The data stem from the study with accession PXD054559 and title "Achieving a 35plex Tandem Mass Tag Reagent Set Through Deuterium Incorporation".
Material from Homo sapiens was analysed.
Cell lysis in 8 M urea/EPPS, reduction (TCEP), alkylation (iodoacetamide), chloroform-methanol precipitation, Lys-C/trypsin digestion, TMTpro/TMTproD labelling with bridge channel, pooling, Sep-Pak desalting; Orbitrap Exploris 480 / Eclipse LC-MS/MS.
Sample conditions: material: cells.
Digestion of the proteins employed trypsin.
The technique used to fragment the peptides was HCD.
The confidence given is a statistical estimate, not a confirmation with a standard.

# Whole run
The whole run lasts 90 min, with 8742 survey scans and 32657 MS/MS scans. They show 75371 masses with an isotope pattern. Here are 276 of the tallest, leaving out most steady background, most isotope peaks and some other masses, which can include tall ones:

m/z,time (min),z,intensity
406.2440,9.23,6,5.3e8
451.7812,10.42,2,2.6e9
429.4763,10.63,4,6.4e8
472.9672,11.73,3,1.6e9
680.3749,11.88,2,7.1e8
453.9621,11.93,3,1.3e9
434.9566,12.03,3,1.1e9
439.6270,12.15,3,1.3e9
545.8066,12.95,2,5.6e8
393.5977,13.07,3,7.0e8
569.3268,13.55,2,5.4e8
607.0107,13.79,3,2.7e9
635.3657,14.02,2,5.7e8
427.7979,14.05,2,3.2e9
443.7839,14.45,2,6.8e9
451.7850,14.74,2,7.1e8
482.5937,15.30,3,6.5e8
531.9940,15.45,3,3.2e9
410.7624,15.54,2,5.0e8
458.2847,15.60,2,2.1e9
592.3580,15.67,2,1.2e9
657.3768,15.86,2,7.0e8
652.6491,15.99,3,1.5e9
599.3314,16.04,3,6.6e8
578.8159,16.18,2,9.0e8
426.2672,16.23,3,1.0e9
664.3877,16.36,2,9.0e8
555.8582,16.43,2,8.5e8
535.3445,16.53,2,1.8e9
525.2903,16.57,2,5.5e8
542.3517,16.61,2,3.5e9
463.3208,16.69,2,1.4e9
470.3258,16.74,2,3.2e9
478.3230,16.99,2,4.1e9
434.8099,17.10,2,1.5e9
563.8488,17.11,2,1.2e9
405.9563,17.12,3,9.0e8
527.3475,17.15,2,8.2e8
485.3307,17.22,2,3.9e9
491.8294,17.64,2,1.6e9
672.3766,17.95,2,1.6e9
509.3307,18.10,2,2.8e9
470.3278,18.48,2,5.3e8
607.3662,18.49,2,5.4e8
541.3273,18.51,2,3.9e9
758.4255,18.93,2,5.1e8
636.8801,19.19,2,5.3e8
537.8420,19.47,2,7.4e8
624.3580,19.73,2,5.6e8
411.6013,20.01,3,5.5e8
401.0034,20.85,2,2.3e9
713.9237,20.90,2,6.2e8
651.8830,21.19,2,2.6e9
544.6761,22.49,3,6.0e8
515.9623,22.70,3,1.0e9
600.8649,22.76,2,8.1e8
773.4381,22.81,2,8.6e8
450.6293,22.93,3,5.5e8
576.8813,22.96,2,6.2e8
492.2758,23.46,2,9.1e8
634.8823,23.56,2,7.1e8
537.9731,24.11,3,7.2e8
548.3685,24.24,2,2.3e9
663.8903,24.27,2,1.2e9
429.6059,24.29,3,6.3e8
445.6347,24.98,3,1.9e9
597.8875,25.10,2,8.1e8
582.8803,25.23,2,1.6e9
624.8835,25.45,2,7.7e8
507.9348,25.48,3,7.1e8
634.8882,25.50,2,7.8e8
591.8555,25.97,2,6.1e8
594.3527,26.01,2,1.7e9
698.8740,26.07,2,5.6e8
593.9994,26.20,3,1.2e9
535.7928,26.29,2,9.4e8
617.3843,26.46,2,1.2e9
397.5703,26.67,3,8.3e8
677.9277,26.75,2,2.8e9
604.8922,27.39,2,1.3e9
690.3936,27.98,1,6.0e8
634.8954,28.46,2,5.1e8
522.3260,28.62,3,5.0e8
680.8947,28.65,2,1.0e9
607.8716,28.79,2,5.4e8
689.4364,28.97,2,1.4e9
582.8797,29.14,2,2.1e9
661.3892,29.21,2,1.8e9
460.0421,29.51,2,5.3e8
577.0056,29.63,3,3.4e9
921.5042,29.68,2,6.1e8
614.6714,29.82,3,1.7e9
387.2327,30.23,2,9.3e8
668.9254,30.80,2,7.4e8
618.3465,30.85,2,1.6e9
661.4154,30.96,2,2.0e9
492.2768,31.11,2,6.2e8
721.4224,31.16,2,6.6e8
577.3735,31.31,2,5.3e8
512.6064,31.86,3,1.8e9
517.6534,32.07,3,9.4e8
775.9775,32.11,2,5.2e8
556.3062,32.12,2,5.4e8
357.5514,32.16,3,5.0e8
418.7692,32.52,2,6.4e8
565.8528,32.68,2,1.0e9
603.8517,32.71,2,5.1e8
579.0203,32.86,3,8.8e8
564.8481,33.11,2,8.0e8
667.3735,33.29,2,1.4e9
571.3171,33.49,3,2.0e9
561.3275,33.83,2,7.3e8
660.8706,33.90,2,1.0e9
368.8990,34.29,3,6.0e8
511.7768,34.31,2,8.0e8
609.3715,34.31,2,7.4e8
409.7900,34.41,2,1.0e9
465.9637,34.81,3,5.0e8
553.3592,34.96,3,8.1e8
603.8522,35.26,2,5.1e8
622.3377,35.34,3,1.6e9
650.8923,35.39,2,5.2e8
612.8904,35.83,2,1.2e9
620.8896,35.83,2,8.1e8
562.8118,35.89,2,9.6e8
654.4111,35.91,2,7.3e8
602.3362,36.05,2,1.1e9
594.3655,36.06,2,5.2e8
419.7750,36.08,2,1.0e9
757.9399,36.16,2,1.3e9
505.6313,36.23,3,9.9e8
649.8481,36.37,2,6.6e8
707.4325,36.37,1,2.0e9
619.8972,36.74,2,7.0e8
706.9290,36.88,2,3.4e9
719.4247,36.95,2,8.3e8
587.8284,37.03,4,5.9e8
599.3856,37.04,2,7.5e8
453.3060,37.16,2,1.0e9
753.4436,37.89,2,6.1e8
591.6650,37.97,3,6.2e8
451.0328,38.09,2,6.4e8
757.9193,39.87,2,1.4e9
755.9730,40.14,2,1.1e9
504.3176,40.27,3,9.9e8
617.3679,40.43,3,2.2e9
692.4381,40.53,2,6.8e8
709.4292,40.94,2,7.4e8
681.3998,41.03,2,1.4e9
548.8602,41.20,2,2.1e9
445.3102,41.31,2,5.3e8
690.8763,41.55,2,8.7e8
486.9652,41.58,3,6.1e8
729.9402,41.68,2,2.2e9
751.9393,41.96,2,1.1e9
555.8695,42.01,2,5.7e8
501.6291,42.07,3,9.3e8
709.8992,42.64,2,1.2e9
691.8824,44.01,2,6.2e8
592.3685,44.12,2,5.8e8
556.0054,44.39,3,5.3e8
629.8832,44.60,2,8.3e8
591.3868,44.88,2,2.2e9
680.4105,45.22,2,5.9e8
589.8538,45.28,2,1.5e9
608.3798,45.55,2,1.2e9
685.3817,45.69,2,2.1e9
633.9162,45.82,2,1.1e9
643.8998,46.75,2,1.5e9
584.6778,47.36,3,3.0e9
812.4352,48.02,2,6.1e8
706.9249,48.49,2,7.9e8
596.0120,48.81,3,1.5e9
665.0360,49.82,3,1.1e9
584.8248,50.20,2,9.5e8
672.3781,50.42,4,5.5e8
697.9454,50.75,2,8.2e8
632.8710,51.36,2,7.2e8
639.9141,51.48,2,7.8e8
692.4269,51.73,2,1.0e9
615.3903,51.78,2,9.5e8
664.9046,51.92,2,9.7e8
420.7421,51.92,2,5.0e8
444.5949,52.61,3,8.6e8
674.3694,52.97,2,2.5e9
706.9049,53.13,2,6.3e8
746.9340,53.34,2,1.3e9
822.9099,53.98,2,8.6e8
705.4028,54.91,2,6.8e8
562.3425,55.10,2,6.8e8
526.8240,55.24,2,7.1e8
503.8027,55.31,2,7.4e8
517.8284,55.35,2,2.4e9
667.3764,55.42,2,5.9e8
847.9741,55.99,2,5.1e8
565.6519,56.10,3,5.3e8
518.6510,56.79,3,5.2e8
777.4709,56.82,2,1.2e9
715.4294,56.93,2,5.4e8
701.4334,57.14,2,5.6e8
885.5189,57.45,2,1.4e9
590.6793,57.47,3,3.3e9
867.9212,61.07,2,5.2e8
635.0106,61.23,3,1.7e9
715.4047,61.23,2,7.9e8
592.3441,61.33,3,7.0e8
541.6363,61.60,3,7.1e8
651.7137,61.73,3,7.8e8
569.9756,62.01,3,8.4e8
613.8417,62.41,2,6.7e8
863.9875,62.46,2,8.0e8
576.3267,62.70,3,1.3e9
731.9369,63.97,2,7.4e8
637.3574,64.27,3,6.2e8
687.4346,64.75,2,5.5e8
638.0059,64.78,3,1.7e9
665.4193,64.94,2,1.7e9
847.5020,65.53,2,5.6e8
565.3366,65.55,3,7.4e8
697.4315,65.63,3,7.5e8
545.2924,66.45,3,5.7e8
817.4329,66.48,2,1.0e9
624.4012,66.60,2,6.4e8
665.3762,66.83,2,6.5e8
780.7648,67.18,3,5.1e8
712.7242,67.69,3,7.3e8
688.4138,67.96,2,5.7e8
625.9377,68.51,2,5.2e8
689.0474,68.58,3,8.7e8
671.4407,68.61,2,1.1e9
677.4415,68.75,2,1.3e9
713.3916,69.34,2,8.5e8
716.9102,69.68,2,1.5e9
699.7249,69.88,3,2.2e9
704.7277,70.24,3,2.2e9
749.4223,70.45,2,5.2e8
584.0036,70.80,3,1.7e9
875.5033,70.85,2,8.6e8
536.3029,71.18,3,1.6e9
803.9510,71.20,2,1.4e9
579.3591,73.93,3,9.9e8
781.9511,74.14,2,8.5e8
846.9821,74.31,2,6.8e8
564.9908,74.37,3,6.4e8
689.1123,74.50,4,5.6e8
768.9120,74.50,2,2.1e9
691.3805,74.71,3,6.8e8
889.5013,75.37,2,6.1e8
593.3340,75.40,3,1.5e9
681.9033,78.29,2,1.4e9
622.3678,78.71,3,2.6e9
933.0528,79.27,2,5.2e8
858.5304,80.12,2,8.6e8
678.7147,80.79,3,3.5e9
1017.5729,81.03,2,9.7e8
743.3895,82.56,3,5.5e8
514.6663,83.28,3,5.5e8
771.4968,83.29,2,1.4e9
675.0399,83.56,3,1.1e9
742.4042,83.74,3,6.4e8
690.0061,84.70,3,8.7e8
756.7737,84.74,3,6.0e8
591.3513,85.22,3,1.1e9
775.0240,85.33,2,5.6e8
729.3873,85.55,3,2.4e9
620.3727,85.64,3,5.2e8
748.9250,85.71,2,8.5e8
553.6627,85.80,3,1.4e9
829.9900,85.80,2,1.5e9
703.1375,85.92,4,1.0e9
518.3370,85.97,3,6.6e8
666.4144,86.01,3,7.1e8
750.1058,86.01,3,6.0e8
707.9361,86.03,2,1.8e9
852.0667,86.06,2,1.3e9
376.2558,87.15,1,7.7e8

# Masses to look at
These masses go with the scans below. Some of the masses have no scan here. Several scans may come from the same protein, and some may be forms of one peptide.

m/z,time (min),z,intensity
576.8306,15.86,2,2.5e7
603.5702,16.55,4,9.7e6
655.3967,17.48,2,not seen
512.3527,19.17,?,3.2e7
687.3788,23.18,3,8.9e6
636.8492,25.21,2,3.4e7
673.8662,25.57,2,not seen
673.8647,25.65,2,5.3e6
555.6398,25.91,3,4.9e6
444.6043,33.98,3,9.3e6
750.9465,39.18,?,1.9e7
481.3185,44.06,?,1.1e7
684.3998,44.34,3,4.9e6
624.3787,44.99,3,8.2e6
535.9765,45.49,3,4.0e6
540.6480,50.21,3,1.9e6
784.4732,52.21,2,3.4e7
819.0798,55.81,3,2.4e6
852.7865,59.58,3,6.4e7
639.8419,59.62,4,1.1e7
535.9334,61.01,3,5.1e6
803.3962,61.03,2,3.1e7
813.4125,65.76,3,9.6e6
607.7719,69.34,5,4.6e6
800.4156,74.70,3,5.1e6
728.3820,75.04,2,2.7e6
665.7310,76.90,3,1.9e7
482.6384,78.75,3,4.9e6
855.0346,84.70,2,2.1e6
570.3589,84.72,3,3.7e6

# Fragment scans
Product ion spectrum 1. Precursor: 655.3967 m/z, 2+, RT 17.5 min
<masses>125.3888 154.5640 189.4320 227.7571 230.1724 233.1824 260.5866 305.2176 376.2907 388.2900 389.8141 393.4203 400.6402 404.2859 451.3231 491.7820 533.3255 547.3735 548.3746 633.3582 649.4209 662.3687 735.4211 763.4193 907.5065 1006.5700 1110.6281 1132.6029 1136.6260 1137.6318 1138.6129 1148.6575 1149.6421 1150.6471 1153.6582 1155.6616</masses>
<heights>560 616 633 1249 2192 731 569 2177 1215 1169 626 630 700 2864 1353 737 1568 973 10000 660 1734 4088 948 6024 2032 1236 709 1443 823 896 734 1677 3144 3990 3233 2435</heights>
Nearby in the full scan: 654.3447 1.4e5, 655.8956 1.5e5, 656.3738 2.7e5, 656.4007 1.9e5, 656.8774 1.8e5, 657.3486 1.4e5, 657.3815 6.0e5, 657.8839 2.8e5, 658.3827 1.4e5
Possible sequences: no reliable match

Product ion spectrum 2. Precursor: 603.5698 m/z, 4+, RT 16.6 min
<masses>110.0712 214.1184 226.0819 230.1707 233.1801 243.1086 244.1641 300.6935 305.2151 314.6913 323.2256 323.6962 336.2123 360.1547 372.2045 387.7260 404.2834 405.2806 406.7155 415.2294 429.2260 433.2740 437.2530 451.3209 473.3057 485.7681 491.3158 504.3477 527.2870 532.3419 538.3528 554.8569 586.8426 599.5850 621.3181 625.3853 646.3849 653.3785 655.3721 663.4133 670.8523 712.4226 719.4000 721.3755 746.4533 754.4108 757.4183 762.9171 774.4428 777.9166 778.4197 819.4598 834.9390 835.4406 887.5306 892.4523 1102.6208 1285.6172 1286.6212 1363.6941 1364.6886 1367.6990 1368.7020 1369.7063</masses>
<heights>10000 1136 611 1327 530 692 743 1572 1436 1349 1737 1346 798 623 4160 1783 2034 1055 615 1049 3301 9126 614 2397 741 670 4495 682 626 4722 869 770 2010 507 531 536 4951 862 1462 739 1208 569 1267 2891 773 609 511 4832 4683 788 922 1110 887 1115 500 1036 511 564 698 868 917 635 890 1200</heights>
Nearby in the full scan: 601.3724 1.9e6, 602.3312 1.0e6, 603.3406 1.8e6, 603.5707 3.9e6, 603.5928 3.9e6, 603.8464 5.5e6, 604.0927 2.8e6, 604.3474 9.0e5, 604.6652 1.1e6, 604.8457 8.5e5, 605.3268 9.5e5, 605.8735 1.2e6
Possible sequences: {"[TMTpro]-VSHDNLTVERDESSSK[TMTpro]": "99%"}
From: E3 ubiquitin-protein ligase Midline-1 (MID1, O15344)
What each peak is:
110.0712: immonium H
305.2151: intact tag
314.6913: b3^2
372.2045: b4^2
404.2834: b1
429.2260: b5^2
451.3209: y1
473.3057: b2-H2O
485.7681: b6^2
491.3158: b2
527.2870: b7-H2O^2
538.3528: y2
621.3181: y8^2
625.3853: y3
670.8523: y9^2
712.4226: y4
719.4000: b10-H2O^2
721.3755: y10^2
777.9166: y11^2
778.4197: y11^2+i
834.9390: y12^2
835.4406: y12^2+i
892.4523: y13^2

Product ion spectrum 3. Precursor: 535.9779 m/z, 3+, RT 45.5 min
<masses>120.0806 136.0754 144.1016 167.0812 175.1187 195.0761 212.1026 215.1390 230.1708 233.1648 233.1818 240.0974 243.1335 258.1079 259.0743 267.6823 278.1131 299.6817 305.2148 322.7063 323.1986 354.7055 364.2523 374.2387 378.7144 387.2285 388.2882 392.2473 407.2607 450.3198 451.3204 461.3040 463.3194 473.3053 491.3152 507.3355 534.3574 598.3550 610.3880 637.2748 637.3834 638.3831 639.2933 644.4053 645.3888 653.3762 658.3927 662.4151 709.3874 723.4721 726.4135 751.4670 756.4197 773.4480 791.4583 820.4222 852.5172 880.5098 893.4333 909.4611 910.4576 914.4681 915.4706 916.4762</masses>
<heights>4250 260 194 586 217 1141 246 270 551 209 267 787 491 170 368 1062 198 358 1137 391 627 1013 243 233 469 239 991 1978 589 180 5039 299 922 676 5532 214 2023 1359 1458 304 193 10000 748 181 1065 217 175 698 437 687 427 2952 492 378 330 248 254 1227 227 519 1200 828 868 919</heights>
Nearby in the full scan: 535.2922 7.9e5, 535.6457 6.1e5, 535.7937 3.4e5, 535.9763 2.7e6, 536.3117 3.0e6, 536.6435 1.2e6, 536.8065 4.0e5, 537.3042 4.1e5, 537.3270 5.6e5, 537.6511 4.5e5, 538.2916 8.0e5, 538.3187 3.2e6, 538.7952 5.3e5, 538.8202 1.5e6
Possible sequences: {"[TMTpro]-SVFLEQM[Oxidation]K[TMTpro]": "99%"}
From: eIF5-mimic protein 2 (BZW1, Q7L1Q6)
What each peak is:
120.0806: immonium F
215.1390: internal LE-CO
240.0974: internal EQ-H2O
243.1335: internal LE
258.1079: internal EQ
267.6823: y2-CH4SO^2
299.6817: y2^2
305.2148: intact tag
364.2523: a1
392.2473: b1
451.3204: y1
463.3194: a2
473.3053: b2-H2O
491.3152: b2
534.3574: y2-CH4SO
598.3550: y2
610.3880: a3
638.3831: b3
662.4151: y3-CH4SO
709.3874: y3-NH3
723.4721: a4
726.4135: y3
751.4670: b4
791.4583: y4-CH4SO
852.5172: a5
880.5098: b5

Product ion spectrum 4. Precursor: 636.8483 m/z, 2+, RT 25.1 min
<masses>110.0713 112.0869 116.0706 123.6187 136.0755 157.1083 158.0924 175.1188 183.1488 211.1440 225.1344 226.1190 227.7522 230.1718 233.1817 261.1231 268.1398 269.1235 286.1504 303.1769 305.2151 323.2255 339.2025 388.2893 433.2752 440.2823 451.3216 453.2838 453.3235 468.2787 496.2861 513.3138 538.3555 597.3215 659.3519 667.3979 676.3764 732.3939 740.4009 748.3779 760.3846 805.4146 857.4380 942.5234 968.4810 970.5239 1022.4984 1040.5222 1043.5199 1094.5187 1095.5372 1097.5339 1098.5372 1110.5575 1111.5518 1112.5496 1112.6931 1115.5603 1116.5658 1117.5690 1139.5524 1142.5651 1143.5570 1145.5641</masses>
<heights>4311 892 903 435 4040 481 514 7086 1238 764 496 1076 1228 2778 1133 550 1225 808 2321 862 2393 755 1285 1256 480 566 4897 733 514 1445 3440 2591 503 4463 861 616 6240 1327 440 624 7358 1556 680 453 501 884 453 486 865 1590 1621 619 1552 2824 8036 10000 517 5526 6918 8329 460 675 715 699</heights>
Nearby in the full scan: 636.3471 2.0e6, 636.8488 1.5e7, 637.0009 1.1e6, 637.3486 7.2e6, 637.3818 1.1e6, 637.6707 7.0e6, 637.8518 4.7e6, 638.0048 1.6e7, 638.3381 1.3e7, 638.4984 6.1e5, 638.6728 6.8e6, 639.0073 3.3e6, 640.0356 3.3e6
Possible sequences: {"[TMTpro]-YEYPIQR": "99%"}
From: Dynein axonemal assembly factor 10 (DNAAF10, Q96MX6)
What each peak is:
112.0869: immonium R-NH3
136.0755: immonium Y
157.1083: y1-H2O
158.0924: y1-NH3
175.1188: y1
286.1504: y2-NH3
303.1769: y2
305.2151: intact tag
339.2025: internal PIQ
440.2823: a1
468.2787: b1
496.2861: y4-NH3
513.3138: y4
597.3215: b2
659.3519: y5-NH3
676.3764: y5
732.3939: a3
760.3846: b3
805.4146: y6
857.4380: b4
942.5234: a5
970.5239: b5

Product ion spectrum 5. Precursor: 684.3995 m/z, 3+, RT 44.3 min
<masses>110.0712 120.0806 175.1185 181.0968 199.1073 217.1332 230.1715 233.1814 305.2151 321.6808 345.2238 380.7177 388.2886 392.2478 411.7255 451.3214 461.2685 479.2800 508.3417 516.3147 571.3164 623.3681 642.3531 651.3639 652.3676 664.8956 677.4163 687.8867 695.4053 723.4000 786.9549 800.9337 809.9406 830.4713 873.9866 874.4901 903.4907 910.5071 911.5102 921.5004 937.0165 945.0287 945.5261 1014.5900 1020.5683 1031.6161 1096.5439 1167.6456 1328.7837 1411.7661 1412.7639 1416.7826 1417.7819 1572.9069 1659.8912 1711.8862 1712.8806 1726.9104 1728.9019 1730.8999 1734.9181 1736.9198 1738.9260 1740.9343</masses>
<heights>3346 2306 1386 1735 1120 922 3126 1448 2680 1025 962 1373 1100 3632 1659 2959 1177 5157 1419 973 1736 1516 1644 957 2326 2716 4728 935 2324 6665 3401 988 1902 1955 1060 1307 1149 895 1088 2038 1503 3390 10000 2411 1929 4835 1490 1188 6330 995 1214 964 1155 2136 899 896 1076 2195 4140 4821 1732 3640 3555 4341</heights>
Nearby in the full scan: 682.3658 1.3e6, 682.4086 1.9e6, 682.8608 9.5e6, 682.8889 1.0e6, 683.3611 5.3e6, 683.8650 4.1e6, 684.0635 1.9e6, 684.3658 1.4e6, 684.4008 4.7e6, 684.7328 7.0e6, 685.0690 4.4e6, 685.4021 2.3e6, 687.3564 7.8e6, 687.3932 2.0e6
Possible sequences: {"[TMTpro]-SSPFPTVPTRPEK[TMTpro]": "99%"}
From: GATA zinc finger domain-containing protein 1 (GATAD1, Q8WUU5)
What each peak is:
120.0806: immonium F
305.2151: intact tag
392.2478: b1
451.3214: y1
461.2685: b2-H2O
479.2800: b2
516.3147: y6^2
664.8956: y9^2
677.4163: y3
687.8867: b10^2
695.4053: a4
723.4000: b4
786.9549: y11^2
800.9337: b12^2
830.4713: y12^2
903.4907: b6-H2O
921.5004: b6
1014.5900: y6-NH3
1020.5683: b7
1031.6161: y6
1328.7837: y9
1572.9069: y11

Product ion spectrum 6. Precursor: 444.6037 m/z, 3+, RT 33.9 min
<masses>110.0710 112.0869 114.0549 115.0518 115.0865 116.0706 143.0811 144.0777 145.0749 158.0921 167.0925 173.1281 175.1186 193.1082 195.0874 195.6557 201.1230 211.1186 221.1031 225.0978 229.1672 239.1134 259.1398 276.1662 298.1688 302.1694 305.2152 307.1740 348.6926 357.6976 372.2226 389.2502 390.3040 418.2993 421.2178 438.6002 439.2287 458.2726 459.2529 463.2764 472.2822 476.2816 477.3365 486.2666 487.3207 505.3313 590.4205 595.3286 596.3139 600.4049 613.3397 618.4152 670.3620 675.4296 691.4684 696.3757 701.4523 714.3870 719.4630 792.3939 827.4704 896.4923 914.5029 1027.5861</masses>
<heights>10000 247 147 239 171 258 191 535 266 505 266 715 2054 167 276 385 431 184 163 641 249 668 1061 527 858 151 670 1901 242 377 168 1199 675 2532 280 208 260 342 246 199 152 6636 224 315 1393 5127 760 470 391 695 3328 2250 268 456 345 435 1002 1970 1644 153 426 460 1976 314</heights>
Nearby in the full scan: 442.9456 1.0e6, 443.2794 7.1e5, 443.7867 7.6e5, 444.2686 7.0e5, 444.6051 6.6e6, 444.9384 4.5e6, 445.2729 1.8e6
Possible sequences: {"[TMTpro]-ISLTHSLTR": "99%"}
From: Complement C3 (C3, Q2UVX4, Bos taurus), a common contaminant
What each peak is:
110.0710: immonium H
112.0869: immonium R-NH3
158.0921: y1-NH3
173.1281: internal SL-CO
175.1186: y1
201.1230: internal SL
211.1186: internal TH-CO
221.1031: internal TH-H2O
225.0978: internal HS
239.1134: internal TH
259.1398: y2-NH3
276.1662: y2
298.1688: y5-H2O^2
302.1694: internal SLT
305.2152: intact tag
307.1740: y5^2
348.6926: y6-H2O^2
357.6976: y6^2
372.2226: y3-NH3
389.2502: y3
390.3040: a1
418.2993: b1
438.6002: prec-H2O^3
439.2287: internal SLTH
458.2726: y4-H2O
459.2529: y4-NH3
463.2764: b6-H2O^2
472.2822: b6^2
476.2816: y4
477.3365: a2
487.3207: b2-H2O
505.3313: b2
590.4205: a3
595.3286: y5-H2O
596.3139: y5-NH3
600.4049: b3-H2O
613.3397: y5
618.4152: b3
691.4684: a4
696.3757: y6-H2O
701.4523: b4-H2O
714.3870: y6
719.4630: b4
827.4704: y7
896.4923: y8-H2O
914.5029: y8

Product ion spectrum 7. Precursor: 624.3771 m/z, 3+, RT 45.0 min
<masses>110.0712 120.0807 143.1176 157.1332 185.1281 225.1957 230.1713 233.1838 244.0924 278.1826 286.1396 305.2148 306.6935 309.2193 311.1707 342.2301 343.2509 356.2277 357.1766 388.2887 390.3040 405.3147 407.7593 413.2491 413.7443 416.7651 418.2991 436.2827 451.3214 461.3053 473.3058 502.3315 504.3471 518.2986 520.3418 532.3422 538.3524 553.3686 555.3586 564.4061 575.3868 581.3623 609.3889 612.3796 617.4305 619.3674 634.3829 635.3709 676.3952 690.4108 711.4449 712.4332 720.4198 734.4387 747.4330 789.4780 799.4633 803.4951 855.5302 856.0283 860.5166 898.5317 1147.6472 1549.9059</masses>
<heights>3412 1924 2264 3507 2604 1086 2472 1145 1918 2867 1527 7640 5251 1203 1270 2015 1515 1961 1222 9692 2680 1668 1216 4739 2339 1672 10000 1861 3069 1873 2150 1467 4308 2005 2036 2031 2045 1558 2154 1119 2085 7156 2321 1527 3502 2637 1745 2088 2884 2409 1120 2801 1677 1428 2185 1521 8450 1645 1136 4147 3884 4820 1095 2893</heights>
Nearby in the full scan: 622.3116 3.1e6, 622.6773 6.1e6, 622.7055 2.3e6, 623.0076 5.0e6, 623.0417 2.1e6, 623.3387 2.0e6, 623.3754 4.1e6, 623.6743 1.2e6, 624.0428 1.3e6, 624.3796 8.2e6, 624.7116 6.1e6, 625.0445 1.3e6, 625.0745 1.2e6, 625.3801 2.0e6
Possible sequences: {"LAK[TMTpro]ADGIVSK[TMTpro]NF": "99%"}
From: Small ribosomal subunit protein eS21 (RPS21, P63220)
What each peak is:
120.0807: immonium F
157.1332: a2
185.1281: b2
305.2148: intact tag
309.2193: b3^2
617.4305: b3
712.4332: y3
799.4633: y4
803.4951: b5
860.5166: b6
898.5317: y5

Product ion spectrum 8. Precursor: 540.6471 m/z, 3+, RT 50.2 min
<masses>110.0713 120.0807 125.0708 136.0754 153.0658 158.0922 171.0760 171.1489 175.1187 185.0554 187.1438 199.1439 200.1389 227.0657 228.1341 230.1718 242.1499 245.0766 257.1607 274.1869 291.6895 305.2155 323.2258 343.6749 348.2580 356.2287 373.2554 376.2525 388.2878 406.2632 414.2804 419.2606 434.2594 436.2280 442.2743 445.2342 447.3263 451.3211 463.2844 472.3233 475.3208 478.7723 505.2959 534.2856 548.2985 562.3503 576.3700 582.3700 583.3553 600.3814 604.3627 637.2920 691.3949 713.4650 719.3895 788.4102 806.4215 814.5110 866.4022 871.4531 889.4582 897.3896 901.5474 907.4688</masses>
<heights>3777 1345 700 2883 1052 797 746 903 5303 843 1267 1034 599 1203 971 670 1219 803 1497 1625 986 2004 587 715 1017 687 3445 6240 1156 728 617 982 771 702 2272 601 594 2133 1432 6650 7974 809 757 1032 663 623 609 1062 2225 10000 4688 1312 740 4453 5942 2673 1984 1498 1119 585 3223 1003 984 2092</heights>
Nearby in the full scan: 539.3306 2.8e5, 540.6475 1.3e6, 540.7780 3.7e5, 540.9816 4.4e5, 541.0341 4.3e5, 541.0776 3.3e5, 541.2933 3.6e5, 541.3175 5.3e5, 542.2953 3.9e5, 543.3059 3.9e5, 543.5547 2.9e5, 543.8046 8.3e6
Possible sequences: {"[TMTpro]-AVEDSTLQVVVR": "99%"}
From: Kinesin-like protein KIF18B (KIF18B, Q86Y91)
What each peak is:
158.0922: y1-NH3
171.1489: internal VV-CO
175.1187: y1
199.1439: internal VV
200.1389: internal QV-CO
227.0657: internal ED-H2O
228.1341: internal QV
242.1499: internal LQ
245.0766: internal ED
257.1607: y2-NH3
274.1869: y2
305.2155: intact tag
348.2580: a1
356.2287: y3-NH3
373.2554: y3
376.2525: b1
442.2743: y8-H2O^2
447.3263: a2
472.3233: y4
475.3208: b2
576.3700: a3
583.3553: y5-NH3
600.3814: y5
604.3627: b3
691.3949: a4
713.4650: y6
719.3895: b4
788.4102: b5-H2O
806.4215: b5
814.5110: y7
889.4582: b6-H2O
901.5474: y8
907.4688: b6

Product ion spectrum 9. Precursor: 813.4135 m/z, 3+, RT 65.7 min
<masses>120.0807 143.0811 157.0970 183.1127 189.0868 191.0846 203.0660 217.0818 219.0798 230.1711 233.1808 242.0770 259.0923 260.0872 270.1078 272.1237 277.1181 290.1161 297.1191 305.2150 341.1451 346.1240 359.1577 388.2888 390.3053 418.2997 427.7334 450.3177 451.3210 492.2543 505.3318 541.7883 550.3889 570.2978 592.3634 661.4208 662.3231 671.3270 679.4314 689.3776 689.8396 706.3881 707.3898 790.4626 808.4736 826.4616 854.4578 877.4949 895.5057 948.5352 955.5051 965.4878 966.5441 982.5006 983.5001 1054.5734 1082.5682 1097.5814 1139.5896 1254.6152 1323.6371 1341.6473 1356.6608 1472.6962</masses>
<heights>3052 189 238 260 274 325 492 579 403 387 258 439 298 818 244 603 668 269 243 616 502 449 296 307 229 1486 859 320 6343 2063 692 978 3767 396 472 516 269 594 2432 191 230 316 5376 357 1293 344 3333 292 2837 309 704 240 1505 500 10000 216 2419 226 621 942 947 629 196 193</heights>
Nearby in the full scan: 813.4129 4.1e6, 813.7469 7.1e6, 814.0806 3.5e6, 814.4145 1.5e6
Possible sequences: {"[TMTpro]-ISSDFEVGDSMASEEVK[TMTpro]": "99%"}
From: Conserved oligomeric Golgi complex subunit 4 (COG4, Q9H9E3)
What each peak is:
120.0807: immonium F
157.0970: internal VG
189.0868: internal SE-CO
191.0846: internal SM-CO
203.0660: internal SD
217.0818: internal SE
219.0798: internal SM
242.0770: internal GDS-H2O
259.0923: internal EE
260.0872: internal GDS
272.1237: internal VGD
277.1181: internal FE
290.1161: internal SMA
305.2150: intact tag
346.1240: internal SEE
359.1577: internal VGDS
390.3053: a1
418.2997: b1
451.3210: y1
505.3318: b2
550.3889: y2
592.3634: b3
661.4208: y3-H2O
679.4314: y3
689.3776: b4-H2O
707.3898: b4
790.4626: y4-H2O
808.4736: y4
826.4616: a5
854.4578: b5
877.4949: y5-H2O
895.5057: y5
948.5352: y6-H2O
955.5051: a6
965.4878: b6-H2O
966.5441: y6
983.5001: b6
1054.5734: a7
1082.5682: b7
1097.5814: y7
1139.5896: b8
1254.6152: b9
1323.6371: b10-H2O
1341.6473: b10
1356.6608: y10
1472.6962: b11

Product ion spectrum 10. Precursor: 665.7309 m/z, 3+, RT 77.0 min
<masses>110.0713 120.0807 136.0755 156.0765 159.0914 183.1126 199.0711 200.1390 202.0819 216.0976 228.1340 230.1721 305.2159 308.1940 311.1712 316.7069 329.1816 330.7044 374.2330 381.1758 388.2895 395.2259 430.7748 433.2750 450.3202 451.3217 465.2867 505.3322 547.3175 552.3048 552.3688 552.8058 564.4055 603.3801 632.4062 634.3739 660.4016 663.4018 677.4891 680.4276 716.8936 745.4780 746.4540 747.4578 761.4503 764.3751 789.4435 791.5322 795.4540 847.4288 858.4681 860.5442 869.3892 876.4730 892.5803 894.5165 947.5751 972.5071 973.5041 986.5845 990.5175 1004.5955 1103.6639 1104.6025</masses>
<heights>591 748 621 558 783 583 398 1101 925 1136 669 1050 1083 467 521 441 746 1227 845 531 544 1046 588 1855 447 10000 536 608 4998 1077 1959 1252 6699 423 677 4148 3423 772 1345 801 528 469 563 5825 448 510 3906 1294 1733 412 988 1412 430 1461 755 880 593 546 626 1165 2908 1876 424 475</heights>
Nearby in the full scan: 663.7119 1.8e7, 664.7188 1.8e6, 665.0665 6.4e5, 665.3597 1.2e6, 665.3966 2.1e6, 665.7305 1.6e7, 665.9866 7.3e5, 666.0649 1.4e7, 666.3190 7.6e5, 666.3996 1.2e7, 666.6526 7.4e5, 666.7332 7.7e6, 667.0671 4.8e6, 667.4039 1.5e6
Possible sequences: {"[TMTpro]-QNLESNLTNLIK[TMTpro]": "99%"}
From: E3 ubiquitin-protein ligase Midline-1 (MID1, O15344)
What each peak is:
200.1390: internal NL-CO
202.0819: internal SN
216.0976: internal TN
228.1340: internal NL
305.2159: intact tag
311.1712: internal NLT-H2O
329.1816: internal NLT
433.2750: b1
451.3217: y1
547.3175: b2
564.4055: y2
632.4062: a3
660.4016: b3
677.4891: y3
761.4503: a4
789.4435: b4
791.5322: y4
858.4681: b5-H2O
876.4730: b5
892.5803: y5
972.5071: b6-H2O
973.5041: b6-H2O+i
990.5175: b6

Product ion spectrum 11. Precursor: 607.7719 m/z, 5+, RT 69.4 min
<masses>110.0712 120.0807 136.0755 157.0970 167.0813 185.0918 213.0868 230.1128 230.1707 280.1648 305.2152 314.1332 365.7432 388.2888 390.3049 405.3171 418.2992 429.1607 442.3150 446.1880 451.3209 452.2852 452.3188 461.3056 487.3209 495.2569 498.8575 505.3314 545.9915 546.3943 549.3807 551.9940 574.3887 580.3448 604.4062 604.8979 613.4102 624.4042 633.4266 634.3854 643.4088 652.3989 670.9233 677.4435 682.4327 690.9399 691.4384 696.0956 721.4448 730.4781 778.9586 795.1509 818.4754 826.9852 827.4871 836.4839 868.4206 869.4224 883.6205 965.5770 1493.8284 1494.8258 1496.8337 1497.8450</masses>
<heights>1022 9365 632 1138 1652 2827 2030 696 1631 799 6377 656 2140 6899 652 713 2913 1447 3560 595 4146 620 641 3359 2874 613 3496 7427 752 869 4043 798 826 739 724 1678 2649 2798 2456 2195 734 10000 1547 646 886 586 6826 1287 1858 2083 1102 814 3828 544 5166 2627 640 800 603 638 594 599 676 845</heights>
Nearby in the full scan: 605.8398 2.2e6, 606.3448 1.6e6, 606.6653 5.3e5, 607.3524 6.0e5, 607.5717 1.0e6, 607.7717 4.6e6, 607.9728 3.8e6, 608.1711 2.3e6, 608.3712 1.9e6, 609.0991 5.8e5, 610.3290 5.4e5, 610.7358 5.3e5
Possible sequences: {"[TMTpro]-LSFPSIK[TMTpro]PDTDQTLK[TMTpro]K[TMTpro]": "99%"}
From: Zinc finger protein ubi-d4 (DPF2, Q92785)
What each peak is:
120.0807: immonium F
157.0970: internal PS-CO
167.0813: internal PS-H2O
185.0918: internal PS
213.0868: internal PD
230.1128: internal QT
305.2152: intact tag
314.1332: internal PDT
390.3049: a1
418.2992: b1
429.1607: internal PDTD
442.3150: y2^2
446.1880: internal TDQT
451.3209: y1
487.3209: b2-H2O
498.8575: y3^2
505.3314: b2
546.3943: internal IK[TMTpro]
549.3807: y4^2
551.9940: y9^3
604.4062: y5-H2O^2
604.8979: y5-NH3^2
613.4102: y5^2
624.4042: a3
633.4266: internal SIK[TMTpro]
634.3854: b3-H2O
652.3989: b3
670.9233: y6^2
682.4327: b7-H2O^2
691.4384: b7^2
696.0956: y10^3
721.4448: y7^2
730.4781: internal PSIK[TMTpro]
778.9586: y8^2
795.1509: y13^3
818.4754: b5-H2O
827.4871: y9^2
836.4839: b5
883.6205: y2

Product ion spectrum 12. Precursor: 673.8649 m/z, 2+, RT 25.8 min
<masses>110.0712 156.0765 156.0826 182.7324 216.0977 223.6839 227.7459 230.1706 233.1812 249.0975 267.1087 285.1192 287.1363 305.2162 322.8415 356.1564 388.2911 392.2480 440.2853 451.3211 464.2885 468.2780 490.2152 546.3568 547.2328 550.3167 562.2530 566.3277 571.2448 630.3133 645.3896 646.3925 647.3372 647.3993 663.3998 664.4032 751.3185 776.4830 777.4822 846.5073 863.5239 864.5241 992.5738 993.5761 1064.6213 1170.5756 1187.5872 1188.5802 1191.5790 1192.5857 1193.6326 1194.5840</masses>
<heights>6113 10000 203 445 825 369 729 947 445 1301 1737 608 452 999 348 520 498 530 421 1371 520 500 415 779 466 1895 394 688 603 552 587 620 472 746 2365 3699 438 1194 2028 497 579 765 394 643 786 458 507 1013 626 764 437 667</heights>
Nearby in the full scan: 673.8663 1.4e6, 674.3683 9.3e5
Possible sequences: {"[TMTpro]-SASLISQAEH": "99%"}
From: E3 ubiquitin-protein ligase Midline-1 (MID1, O15344)
What each peak is:
110.0712: immonium H
156.0765: y1
216.0977: internal SQ
267.1087: y2-H2O
285.1192: y2
287.1363: internal SQA
305.2162: intact tag
356.1564: y3
392.2480: b1
550.3167: b3
571.2448: y5
645.3896: b4-H2O
663.3998: b4
776.4830: b5
863.5239: b6

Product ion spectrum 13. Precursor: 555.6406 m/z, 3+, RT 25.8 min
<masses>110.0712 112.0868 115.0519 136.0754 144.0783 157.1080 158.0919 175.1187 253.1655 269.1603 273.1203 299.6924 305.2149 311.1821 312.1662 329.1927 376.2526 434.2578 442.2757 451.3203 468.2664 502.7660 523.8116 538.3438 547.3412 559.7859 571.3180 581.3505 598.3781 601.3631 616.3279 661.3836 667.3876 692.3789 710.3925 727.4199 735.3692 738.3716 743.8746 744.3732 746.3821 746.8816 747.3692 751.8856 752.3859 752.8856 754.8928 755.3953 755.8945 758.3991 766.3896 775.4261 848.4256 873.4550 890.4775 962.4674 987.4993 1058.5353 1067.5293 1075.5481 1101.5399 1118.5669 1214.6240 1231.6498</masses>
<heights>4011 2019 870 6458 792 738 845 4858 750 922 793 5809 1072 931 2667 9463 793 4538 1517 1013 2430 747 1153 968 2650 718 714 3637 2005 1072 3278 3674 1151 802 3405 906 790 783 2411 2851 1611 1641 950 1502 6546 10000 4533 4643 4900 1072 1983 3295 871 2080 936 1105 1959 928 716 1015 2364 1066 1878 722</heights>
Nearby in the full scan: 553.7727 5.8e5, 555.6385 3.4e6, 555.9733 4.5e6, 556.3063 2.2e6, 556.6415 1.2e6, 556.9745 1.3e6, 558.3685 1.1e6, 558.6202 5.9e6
Possible sequences: {"[TMTpro]-ELNNYEIRPGR": "99%"}
From: RNA-binding protein 47 (RBM47, A0AV96)
What each peak is:
112.0868: immonium R-NH3
136.0754: immonium Y
157.1080: y1-H2O
158.0919: y1-NH3
175.1187: y1
299.6924: y5^2
305.2149: intact tag
311.1821: y3-H2O
312.1662: y3-NH3
329.1927: y3
434.2578: b1
468.2664: y4-NH3
502.7660: y8^2
547.3412: b2
559.7859: y9^2
581.3505: y5-NH3
598.3781: y5
616.3279: y10^2
661.3836: b3
710.3925: y6-NH3
727.4199: y6
758.3991: b4-NH3
775.4261: b4
873.4550: y7-NH3
890.4775: y7
987.4993: y8-NH3
1067.5293: b6
1101.5399: y9-NH3
1118.5669: y9
1214.6240: y10-NH3
1231.6498: y10

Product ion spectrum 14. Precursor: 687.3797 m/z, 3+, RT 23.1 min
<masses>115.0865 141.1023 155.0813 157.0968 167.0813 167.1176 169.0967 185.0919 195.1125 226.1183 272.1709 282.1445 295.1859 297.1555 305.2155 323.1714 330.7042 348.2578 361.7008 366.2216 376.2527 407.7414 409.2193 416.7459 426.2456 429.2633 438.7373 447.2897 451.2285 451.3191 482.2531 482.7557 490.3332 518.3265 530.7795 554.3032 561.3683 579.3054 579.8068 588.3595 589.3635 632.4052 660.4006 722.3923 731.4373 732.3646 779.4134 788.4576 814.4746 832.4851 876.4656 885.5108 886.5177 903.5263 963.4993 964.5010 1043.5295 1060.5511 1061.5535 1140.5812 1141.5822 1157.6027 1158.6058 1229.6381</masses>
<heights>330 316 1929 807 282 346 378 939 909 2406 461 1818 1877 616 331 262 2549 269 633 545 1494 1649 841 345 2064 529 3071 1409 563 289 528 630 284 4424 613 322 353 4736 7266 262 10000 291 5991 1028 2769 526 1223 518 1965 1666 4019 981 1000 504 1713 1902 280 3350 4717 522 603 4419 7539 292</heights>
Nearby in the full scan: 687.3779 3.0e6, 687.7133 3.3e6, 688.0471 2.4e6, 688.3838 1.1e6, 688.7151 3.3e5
Possible sequences: {"[TMTpro]-AAAAAATAPPSPGPAQPGPR": "99%"}
From: Sterile alpha motif domain-containing protein 1 (SAMD1, Q6SPF0)
What each peak is:
141.1023: internal AP-CO
155.0813: internal PG
157.0968: internal PS-CO
167.0813: internal PS-H2O
167.1176: internal PP-CO
169.0967: internal AP
185.0919: internal PS
195.1125: internal PP
226.1183: internal QP
272.1709: y2
282.1445: internal PPS
297.1555: internal PAQ
305.2155: intact tag
323.1714: internal PGPA
348.2578: a1
361.7008: y7^2
376.2527: b1
409.2193: y4-NH3
426.2456: y4
438.7373: y9^2
447.2897: b2
451.2285: internal PGPAQ
482.2531: y10^2
482.7557: y10^2+i
490.3332: a3
518.3265: b3
530.7795: y11^2
554.3032: y5
561.3683: a4
579.3054: y12^2
589.3635: b4
632.4052: a5
660.4006: b5
722.3923: y7
731.4373: b6
779.4134: y8
814.4746: b7-H2O
832.4851: b7
876.4656: y9
885.5108: b8-H2O
886.5177: b8-H2O+i
903.5263: b8
963.4993: y10
964.5010: y10+i
1043.5295: y11-NH3
1060.5511: y11
1140.5812: y12-NH3
1141.5822: y12-NH3+i
1157.6027: y12

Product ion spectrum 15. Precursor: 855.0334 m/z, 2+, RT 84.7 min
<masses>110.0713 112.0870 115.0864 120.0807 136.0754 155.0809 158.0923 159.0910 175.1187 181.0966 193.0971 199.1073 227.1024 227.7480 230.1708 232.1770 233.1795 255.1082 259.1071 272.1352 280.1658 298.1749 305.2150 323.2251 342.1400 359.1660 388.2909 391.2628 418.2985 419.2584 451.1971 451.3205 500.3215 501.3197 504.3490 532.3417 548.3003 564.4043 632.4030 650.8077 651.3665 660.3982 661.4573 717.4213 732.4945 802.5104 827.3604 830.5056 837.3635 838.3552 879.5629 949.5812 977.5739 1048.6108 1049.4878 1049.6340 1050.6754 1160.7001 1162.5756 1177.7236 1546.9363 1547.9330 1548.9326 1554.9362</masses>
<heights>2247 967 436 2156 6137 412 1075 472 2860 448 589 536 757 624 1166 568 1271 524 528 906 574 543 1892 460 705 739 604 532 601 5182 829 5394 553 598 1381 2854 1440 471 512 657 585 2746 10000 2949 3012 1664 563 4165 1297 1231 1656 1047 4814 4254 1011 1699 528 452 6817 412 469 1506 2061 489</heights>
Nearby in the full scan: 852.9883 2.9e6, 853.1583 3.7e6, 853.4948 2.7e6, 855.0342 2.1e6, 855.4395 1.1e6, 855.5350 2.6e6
Possible sequences: {"[TMTpro]-NIQGLFAPLK[TMTpro]": "99%"}
From: Proteasome maturation protein (POMP, Q9Y244)
What each peak is:
120.0807: immonium F
305.2150: intact tag
391.2628: a1
419.2584: b1
451.3205: y1
504.3490: a2
532.3417: b2
564.4043: y2
632.4030: a3
660.3982: b3
661.4573: y3
717.4213: b4
732.4945: y4
802.5104: a5
830.5056: b5
879.5629: y5
949.5812: a6
977.5739: b6
1048.6108: b7
1160.7001: y8-NH3
1177.7236: y8

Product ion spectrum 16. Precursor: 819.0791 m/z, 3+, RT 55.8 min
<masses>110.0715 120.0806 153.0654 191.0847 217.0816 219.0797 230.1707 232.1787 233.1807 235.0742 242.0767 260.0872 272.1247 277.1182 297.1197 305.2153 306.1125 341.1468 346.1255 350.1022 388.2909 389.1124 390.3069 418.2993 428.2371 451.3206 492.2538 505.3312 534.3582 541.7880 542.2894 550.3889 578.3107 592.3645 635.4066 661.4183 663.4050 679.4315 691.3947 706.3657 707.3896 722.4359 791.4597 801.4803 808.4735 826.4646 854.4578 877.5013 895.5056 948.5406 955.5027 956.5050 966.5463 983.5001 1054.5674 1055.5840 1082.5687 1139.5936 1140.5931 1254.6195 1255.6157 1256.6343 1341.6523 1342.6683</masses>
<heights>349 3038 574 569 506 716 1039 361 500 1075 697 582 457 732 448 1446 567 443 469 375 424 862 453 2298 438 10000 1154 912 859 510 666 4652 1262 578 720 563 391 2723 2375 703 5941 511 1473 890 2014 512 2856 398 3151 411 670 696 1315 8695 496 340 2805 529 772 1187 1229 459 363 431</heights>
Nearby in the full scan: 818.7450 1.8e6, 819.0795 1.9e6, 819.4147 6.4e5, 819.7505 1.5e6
Possible sequences: {"[TMTpro]-ISSDFEVGDSM[Oxidation]ASEEVK[TMTpro] selected as M+1": "99%"}
From: Conserved oligomeric Golgi complex subunit 4 (COG4, Q9H9E3)
What each peak is:
120.0806: immonium F
191.0847: internal M[Oxidation]A-CO
217.0816: internal SE
219.0797: internal M[Oxidation]A
235.0742: internal SM[Oxidation]
242.0767: internal GDS-H2O
260.0872: internal GDS
272.1247: internal VGD
277.1182: internal FE
305.2153: intact tag
306.1125: internal SM[Oxidation]A
346.1255: internal SEE
350.1022: internal DSM[Oxidation]
390.3069: a1
418.2993: b1
451.3206: y1
505.3312: b2
550.3889: y2
592.3645: b3
661.4183: y3-H2O
679.4315: y3
707.3896: b4
808.4735: y4
826.4646: a5
854.4578: b5
877.5013: y5-H2O
895.5056: y5
948.5406: y6-H2O
955.5027: a6
956.5050: a6+i
966.5463: y6
983.5001: b6
1082.5687: b7
1139.5936: b8
1140.5931: b8+i
1254.6195: b9
1255.6157: b9+i
1341.6523: b10

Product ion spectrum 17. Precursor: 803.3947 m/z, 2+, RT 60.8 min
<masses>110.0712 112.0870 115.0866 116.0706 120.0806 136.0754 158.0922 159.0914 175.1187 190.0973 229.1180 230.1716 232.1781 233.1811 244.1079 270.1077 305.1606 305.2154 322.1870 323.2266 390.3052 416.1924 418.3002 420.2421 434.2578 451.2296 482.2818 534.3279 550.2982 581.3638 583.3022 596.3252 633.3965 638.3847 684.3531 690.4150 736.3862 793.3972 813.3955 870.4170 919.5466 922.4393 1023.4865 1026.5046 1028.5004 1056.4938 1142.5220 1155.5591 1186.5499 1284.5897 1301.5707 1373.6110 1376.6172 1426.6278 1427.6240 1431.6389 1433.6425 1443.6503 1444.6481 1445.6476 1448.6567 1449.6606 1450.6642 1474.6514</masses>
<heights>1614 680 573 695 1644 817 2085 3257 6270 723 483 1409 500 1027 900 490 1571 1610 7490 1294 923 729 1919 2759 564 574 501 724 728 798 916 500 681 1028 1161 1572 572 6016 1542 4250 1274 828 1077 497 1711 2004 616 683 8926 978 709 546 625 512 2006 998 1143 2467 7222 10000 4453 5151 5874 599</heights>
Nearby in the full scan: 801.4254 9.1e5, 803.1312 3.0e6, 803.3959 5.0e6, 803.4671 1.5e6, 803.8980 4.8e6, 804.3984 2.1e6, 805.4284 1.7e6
Possible sequences: {"[TMTpro]-DYTEGWVEFR": "99%"}
From: Activator of basal transcription 1 (ABT1, Q9ULW3)
What each peak is:
112.0870: immonium R-NH3
120.0806: immonium F
136.0754: immonium Y
158.0922: y1-NH3
159.0914: immonium W
175.1187: y1
229.1180: internal VE
244.1079: internal GW
305.1606: y2-NH3
305.2154: intact tag
322.1870: y2
420.2421: b1
451.2296: y3
550.2982: y4
583.3022: b2
684.3531: b3
793.3972: y6
813.3955: b4
870.4170: b5
922.4393: y7
1023.4865: y8
1028.5004: a6
1056.4938: b6
1155.5591: b7
1186.5499: y9

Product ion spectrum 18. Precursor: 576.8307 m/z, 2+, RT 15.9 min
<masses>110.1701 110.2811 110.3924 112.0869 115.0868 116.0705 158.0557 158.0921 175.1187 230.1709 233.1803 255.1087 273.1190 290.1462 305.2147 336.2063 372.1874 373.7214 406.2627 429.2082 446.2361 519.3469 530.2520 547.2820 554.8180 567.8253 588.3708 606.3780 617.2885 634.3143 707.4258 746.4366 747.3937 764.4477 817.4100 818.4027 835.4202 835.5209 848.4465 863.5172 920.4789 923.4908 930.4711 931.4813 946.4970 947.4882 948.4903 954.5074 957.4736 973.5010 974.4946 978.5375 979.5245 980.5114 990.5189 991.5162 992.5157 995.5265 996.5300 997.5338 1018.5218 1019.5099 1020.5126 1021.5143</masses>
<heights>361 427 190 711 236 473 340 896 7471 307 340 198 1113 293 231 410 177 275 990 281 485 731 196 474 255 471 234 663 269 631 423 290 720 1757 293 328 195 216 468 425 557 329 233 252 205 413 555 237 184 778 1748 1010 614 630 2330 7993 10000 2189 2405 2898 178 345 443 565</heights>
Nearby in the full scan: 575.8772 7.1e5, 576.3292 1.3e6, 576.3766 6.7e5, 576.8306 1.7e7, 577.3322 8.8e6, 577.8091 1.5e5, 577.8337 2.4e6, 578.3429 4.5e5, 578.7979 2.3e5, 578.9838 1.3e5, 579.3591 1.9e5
Possible sequences: {"[TMTpro]-TLSTGVDR": "99%"}
From: Complement C3 (C3, Q2UVX4, Bos taurus), a common contaminant
What each peak is:
112.0869: immonium R-NH3
158.0921: y1-NH3
175.1187: y1
273.1190: y2-NH3
290.1462: y2
305.2147: intact tag
372.1874: y3-NH3
406.2627: b1
429.2082: y4-NH3
446.2361: y4
519.3469: b2
530.2520: y5-NH3
547.2820: y5
567.8253: prec-H2O^2
588.3708: b3-H2O
606.3780: b3
617.2885: y6-NH3
634.3143: y6
707.4258: b4
746.4366: b5-H2O
747.3937: y7
764.4477: b5
835.5209: a6
863.5172: b6
978.5375: b7

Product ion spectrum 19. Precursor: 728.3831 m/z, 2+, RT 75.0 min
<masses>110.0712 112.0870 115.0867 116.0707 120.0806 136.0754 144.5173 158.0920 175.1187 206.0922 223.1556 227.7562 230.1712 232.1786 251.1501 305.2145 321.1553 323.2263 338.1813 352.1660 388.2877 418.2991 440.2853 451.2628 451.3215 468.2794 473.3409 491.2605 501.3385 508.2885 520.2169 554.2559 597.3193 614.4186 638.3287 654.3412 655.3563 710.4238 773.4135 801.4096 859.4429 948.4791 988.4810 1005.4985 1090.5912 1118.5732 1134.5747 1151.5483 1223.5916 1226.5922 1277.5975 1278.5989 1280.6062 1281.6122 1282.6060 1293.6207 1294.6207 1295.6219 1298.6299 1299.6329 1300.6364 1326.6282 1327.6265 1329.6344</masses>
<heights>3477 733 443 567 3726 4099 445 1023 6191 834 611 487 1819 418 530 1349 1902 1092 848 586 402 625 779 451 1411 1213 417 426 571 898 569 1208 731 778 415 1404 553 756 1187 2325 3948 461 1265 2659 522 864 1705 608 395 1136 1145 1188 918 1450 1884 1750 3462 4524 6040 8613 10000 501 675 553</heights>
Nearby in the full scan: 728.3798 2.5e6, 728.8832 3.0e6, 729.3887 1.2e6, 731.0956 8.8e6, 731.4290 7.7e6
Possible sequences: {"[TMTpro]-YEGFFGLYR": "99%"}
From: Electrogenic aspartate/glutamate antiporter SLC25A12, mitochondrial (SLC25A12, O75746) (or a close relative)
What each peak is:
112.0870: immonium R-NH3
120.0806: immonium F
136.0754: immonium Y
158.0920: y1-NH3
175.1187: y1
305.2145: intact tag
321.1553: y2-NH3
338.1813: y2
352.1660: internal GFF
440.2853: a1
451.2628: y3
468.2794: b1
491.2605: y4-NH3
508.2885: y4
597.3193: b2
638.3287: y5-NH3
654.3412: b3
655.3563: y5
773.4135: a4
801.4096: b4
859.4429: y7
948.4791: b5
988.4810: y8
1005.4985: b6
1090.5912: a7
1118.5732: b7

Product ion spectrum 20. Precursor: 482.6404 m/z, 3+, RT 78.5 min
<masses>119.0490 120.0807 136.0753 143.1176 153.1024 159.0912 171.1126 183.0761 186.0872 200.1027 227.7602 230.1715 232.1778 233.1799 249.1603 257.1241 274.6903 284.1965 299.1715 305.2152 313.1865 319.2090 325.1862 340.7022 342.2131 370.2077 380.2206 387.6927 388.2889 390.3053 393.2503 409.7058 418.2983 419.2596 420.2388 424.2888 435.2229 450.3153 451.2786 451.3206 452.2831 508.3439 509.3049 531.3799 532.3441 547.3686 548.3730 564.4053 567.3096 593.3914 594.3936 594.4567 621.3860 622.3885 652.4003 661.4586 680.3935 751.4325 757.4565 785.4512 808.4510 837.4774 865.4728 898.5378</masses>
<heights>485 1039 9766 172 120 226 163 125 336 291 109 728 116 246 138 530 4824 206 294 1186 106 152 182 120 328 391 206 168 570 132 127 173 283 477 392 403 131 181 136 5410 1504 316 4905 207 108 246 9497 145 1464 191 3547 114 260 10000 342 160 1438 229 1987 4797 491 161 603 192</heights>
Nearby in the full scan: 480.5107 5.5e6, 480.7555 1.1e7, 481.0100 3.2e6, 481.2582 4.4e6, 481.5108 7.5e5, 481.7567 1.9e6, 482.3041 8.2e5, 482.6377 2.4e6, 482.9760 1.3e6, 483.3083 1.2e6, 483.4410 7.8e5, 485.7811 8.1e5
Possible sequences: {"[TMTpro]-FGLYLPK[TMTpro]": "80%"}
From: Electrogenic aspartate/glutamate antiporter SLC25A12, mitochondrial (SLC25A12, O75746), if the peptide is right
What each peak is:
120.0807: immonium F
136.0753: immonium Y
143.1176: internal GL-CO
171.1126: internal GL
274.6903: y2^2
305.2152: intact tag
424.2888: a1
451.3206: y1
452.2831: b1
509.3049: b2
548.3730: y2
594.3936: a3
622.3885: b3
661.4586: y3
757.4565: a4
785.4512: b4
898.5378: b5

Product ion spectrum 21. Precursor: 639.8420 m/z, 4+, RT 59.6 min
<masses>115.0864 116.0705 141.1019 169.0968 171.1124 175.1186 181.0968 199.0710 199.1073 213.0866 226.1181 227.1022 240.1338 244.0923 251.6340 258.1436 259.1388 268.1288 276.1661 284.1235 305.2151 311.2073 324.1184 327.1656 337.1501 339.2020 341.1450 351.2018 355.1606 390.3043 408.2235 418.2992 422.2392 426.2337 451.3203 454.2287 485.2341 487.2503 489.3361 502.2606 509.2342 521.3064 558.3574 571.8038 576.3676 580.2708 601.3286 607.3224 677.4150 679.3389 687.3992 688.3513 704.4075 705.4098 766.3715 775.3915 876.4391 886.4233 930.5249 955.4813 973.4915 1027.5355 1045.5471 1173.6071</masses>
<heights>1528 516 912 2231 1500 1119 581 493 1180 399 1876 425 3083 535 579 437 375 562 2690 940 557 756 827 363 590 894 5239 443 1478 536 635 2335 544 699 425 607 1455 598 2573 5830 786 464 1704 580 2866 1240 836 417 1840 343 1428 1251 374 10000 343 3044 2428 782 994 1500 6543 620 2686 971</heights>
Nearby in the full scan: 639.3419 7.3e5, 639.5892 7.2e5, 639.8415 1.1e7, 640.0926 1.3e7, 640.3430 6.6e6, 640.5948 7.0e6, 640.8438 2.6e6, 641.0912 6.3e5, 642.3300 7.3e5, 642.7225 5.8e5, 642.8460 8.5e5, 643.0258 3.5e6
Possible sequences: {"[TMTpro]-LASEPQDPAAVSLPTSSVPETR": "99%"}
From: Mitotic-spindle organizing protein 2A (MZT2A, Q6P582) (or a close relative)
What each peak is:
141.1019: internal PA-CO
169.0968: internal PA
171.1124: internal AV
175.1186: y1
181.0968: internal PT-H2O
199.1073: internal PT
213.0866: internal DP
226.1181: internal PQ
227.1022: internal EP
240.1338: internal PAA
244.0923: internal QD
251.6340: y4^2
258.1436: internal AVS
259.1388: y2-NH3
276.1661: y2
284.1235: internal DPA
305.2151: intact tag
337.1501: internal EPQ-H2O
339.2020: internal PAAV
341.1450: internal PQD
355.1606: internal EPQ
390.3043: a1
418.2992: b1
426.2337: internal PAAVS
485.2341: y4-NH3
487.2503: y9^2
489.3361: b2
502.2606: y4
509.2342: internal PQDPA
558.3574: b3-H2O
576.3676: b3
580.2708: internal PQDPAA
601.3286: y5
677.4150: a4
687.3992: b4-H2O
705.4098: b4
775.3915: y7
876.4391: y8
930.5249: b6
955.4813: y9-H2O
973.4915: y9
1027.5355: b7-H2O
1045.5471: b7
1173.6071: y11

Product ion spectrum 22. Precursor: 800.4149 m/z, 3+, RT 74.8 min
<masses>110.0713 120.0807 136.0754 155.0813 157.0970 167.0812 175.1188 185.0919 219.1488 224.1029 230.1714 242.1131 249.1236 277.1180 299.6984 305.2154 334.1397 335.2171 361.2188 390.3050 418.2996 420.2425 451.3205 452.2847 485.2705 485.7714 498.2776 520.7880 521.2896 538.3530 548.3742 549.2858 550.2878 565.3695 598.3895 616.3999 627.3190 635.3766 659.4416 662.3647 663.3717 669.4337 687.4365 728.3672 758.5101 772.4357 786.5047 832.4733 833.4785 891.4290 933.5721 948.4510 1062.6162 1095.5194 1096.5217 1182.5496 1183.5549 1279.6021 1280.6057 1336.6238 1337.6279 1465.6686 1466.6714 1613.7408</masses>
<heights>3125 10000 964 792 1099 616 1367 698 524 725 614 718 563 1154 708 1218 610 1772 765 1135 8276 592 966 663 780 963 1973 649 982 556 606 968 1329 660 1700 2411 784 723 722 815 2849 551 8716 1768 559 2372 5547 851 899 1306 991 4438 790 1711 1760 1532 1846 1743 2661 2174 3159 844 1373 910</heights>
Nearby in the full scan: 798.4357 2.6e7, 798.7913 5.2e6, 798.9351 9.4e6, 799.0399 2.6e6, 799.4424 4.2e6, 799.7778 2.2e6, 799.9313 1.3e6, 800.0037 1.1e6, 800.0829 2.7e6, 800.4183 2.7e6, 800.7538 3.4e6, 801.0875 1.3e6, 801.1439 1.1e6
Possible sequences: {"[TMTpro]-LPTAVFEGPSFGYTEHSVR selected as M+1": "99%"}
From: Dystrobrevin beta (DTNB, O60941)
What each peak is:
110.0713: immonium H
120.0807: immonium F
136.0754: immonium Y
155.0813: internal GP
157.0970: internal PS-CO
167.0812: internal PS-H2O
175.1188: y1
185.0919: internal PS
224.1029: internal GPS-H2O
242.1131: internal GPS
249.1236: internal FE-CO
277.1180: internal FE
305.2154: intact tag
334.1397: internal FEG
361.2188: y3
390.3050: a1
418.2996: b1
498.2776: y4
598.3895: b3-H2O
616.3999: b3
627.3190: y5
659.4416: a4
687.4365: b4
728.3672: y6
758.5101: a5
786.5047: b5
891.4290: y7
933.5721: b6
948.4510: y8
1062.6162: b7
1095.5194: y9
1096.5217: y9+i
1182.5496: y10
1183.5549: y10+i
1279.6021: y11
1280.6057: y11+i
1336.6238: y12
1337.6279: y12+i
1465.6686: y13
1466.6714: y13+i

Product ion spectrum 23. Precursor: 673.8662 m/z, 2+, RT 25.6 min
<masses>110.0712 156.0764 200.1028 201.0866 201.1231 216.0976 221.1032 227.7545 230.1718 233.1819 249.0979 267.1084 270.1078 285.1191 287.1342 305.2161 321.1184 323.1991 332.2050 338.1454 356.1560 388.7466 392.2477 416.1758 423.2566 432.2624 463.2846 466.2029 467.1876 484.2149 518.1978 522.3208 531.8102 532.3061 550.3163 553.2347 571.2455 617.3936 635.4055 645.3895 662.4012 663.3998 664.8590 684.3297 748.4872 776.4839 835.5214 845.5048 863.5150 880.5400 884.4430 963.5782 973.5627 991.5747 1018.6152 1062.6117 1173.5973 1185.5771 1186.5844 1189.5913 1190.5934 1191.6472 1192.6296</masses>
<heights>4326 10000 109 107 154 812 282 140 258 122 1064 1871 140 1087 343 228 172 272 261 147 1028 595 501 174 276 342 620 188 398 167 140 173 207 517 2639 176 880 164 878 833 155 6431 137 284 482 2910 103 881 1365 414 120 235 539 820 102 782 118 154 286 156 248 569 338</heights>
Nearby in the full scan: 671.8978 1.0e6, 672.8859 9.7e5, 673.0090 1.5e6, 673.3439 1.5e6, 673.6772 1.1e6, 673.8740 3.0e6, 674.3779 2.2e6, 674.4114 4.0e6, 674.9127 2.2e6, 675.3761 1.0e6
The same precursor as scan 12 and at about the same time. The peaks in common include that scan's b3, b4, b5, b6, y1, y2, y3 and y5.
Possible sequences: {"[TMTpro]-SASLISQAEH": "99%"}
From: E3 ubiquitin-protein ligase Midline-1 (MID1, O15344)
What each peak is:
110.0712: immonium H
156.0764: y1
200.1028: internal QA
201.0866: internal AE
201.1231: internal SL
216.0976: internal SQ
267.1084: y2-H2O
285.1191: y2
287.1342: internal SQA
305.2161: intact tag
338.1454: y3-H2O
356.1560: y3
392.2477: b1
416.1758: internal SQAE
463.2846: b2
466.2029: y4-H2O
467.1876: y4-NH3
484.2149: y4
522.3208: a3
532.3061: b3-H2O
550.3163: b3
553.2347: y5-H2O
571.2455: y5
635.4055: a4
645.3895: b4-H2O
663.3998: b4
664.8590: prec-H2O^2
684.3297: y6
748.4872: a5
776.4839: b5
835.5214: a6
845.5048: b6-H2O
863.5150: b6
884.4430: y8
963.5782: a7
973.5627: b7-H2O
991.5747: b7
1062.6117: b8
1191.6472: b9

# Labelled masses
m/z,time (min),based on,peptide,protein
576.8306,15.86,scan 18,[TMTpro]-TLSTGVDR,"C3 of Bos taurus, a contaminant"
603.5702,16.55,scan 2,[TMTpro]-VSHDNLTVERDESSSK[TMTpro],MID1
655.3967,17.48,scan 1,unassigned,-
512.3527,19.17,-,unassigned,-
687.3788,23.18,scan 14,[TMTpro]-AAAAAATAPPSPGPAQPGPR,SAMD1
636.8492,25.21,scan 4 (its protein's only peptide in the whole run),[TMTpro]-YEYPIQR,DNAAF10 (rests on one peptide)
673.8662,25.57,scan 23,[TMTpro]-SASLISQAEH,MID1
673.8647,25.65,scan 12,[TMTpro]-SASLISQAEH,MID1
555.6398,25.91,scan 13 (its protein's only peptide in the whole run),[TMTpro]-ELNNYEIRPGR,RBM47 (rests on one peptide)
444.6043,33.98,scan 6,[TMTpro]-ISLTHSLTR,"C3 of Bos taurus, a contaminant"
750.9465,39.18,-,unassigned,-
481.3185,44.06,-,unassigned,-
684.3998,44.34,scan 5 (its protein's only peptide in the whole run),[TMTpro]-SSPFPTVPTRPEK[TMTpro],GATAD1 (rests on one peptide)
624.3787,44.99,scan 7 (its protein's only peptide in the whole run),LAK[TMTpro]ADGIVSK[TMTpro]NF,RPS21 (rests on one peptide)
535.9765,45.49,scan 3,[TMTpro]-SVFLEQM[Oxidation]K[TMTpro],BZW1
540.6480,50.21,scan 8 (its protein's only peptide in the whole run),[TMTpro]-AVEDSTLQVVVR,KIF18B (rests on one peptide)
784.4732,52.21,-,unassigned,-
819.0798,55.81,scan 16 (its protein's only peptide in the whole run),[TMTpro]-ISSDFEVGDSM[Oxidation]ASEEVK[TMTpro] selected as M+1,COG4 (rests on one peptide)
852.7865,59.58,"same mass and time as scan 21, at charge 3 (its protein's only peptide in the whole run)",[TMTpro]-LASEPQDPAAVSLPTSSVPETR,MZT2A (or a close relative) (rests on one peptide)
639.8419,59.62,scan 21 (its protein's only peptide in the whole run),[TMTpro]-LASEPQDPAAVSLPTSSVPETR,MZT2A (or a close relative) (rests on one peptide)
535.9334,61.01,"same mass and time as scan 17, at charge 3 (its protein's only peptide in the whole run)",[TMTpro]-DYTEGWVEFR,ABT1 (rests on one peptide)
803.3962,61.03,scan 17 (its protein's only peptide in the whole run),[TMTpro]-DYTEGWVEFR,ABT1 (rests on one peptide)
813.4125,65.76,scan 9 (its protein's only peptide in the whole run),[TMTpro]-ISSDFEVGDSMASEEVK[TMTpro],COG4 (rests on one peptide)
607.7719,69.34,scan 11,[TMTpro]-LSFPSIK[TMTpro]PDTDQTLK[TMTpro]K[TMTpro],DPF2
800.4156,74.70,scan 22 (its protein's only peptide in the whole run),[TMTpro]-LPTAVFEGPSFGYTEHSVR selected as M+1,DTNB (rests on one peptide)
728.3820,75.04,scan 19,[TMTpro]-YEGFFGLYR,SLC25A12 (or a close relative)
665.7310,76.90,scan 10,[TMTpro]-QNLESNLTNLIK[TMTpro],MID1
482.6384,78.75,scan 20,[TMTpro]-FGLYLPK[TMTpro] (uncertain),"SLC25A12, if the peptide is right"
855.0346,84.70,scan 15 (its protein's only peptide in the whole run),[TMTpro]-NIQGLFAPLK[TMTpro],POMP (rests on one peptide)
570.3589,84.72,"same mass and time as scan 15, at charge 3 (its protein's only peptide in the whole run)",[TMTpro]-NIQGLFAPLK[TMTpro],POMP (rests on one peptide)

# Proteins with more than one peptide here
- Scans 2, 10, 12 and 23: 3 peptides of E3 ubiquitin-protein ligase Midline-1 (MID1, O15344). These scans cover residues 221-232, 309-318 and 499-514 of its 667 residues.
- Scans 6 and 18: 2 peptides of Complement C3 (C3, Q2UVX4, Bos taurus), a common contaminant. These scans cover residues 281-289 and 1419-1426 of its 1661 residues.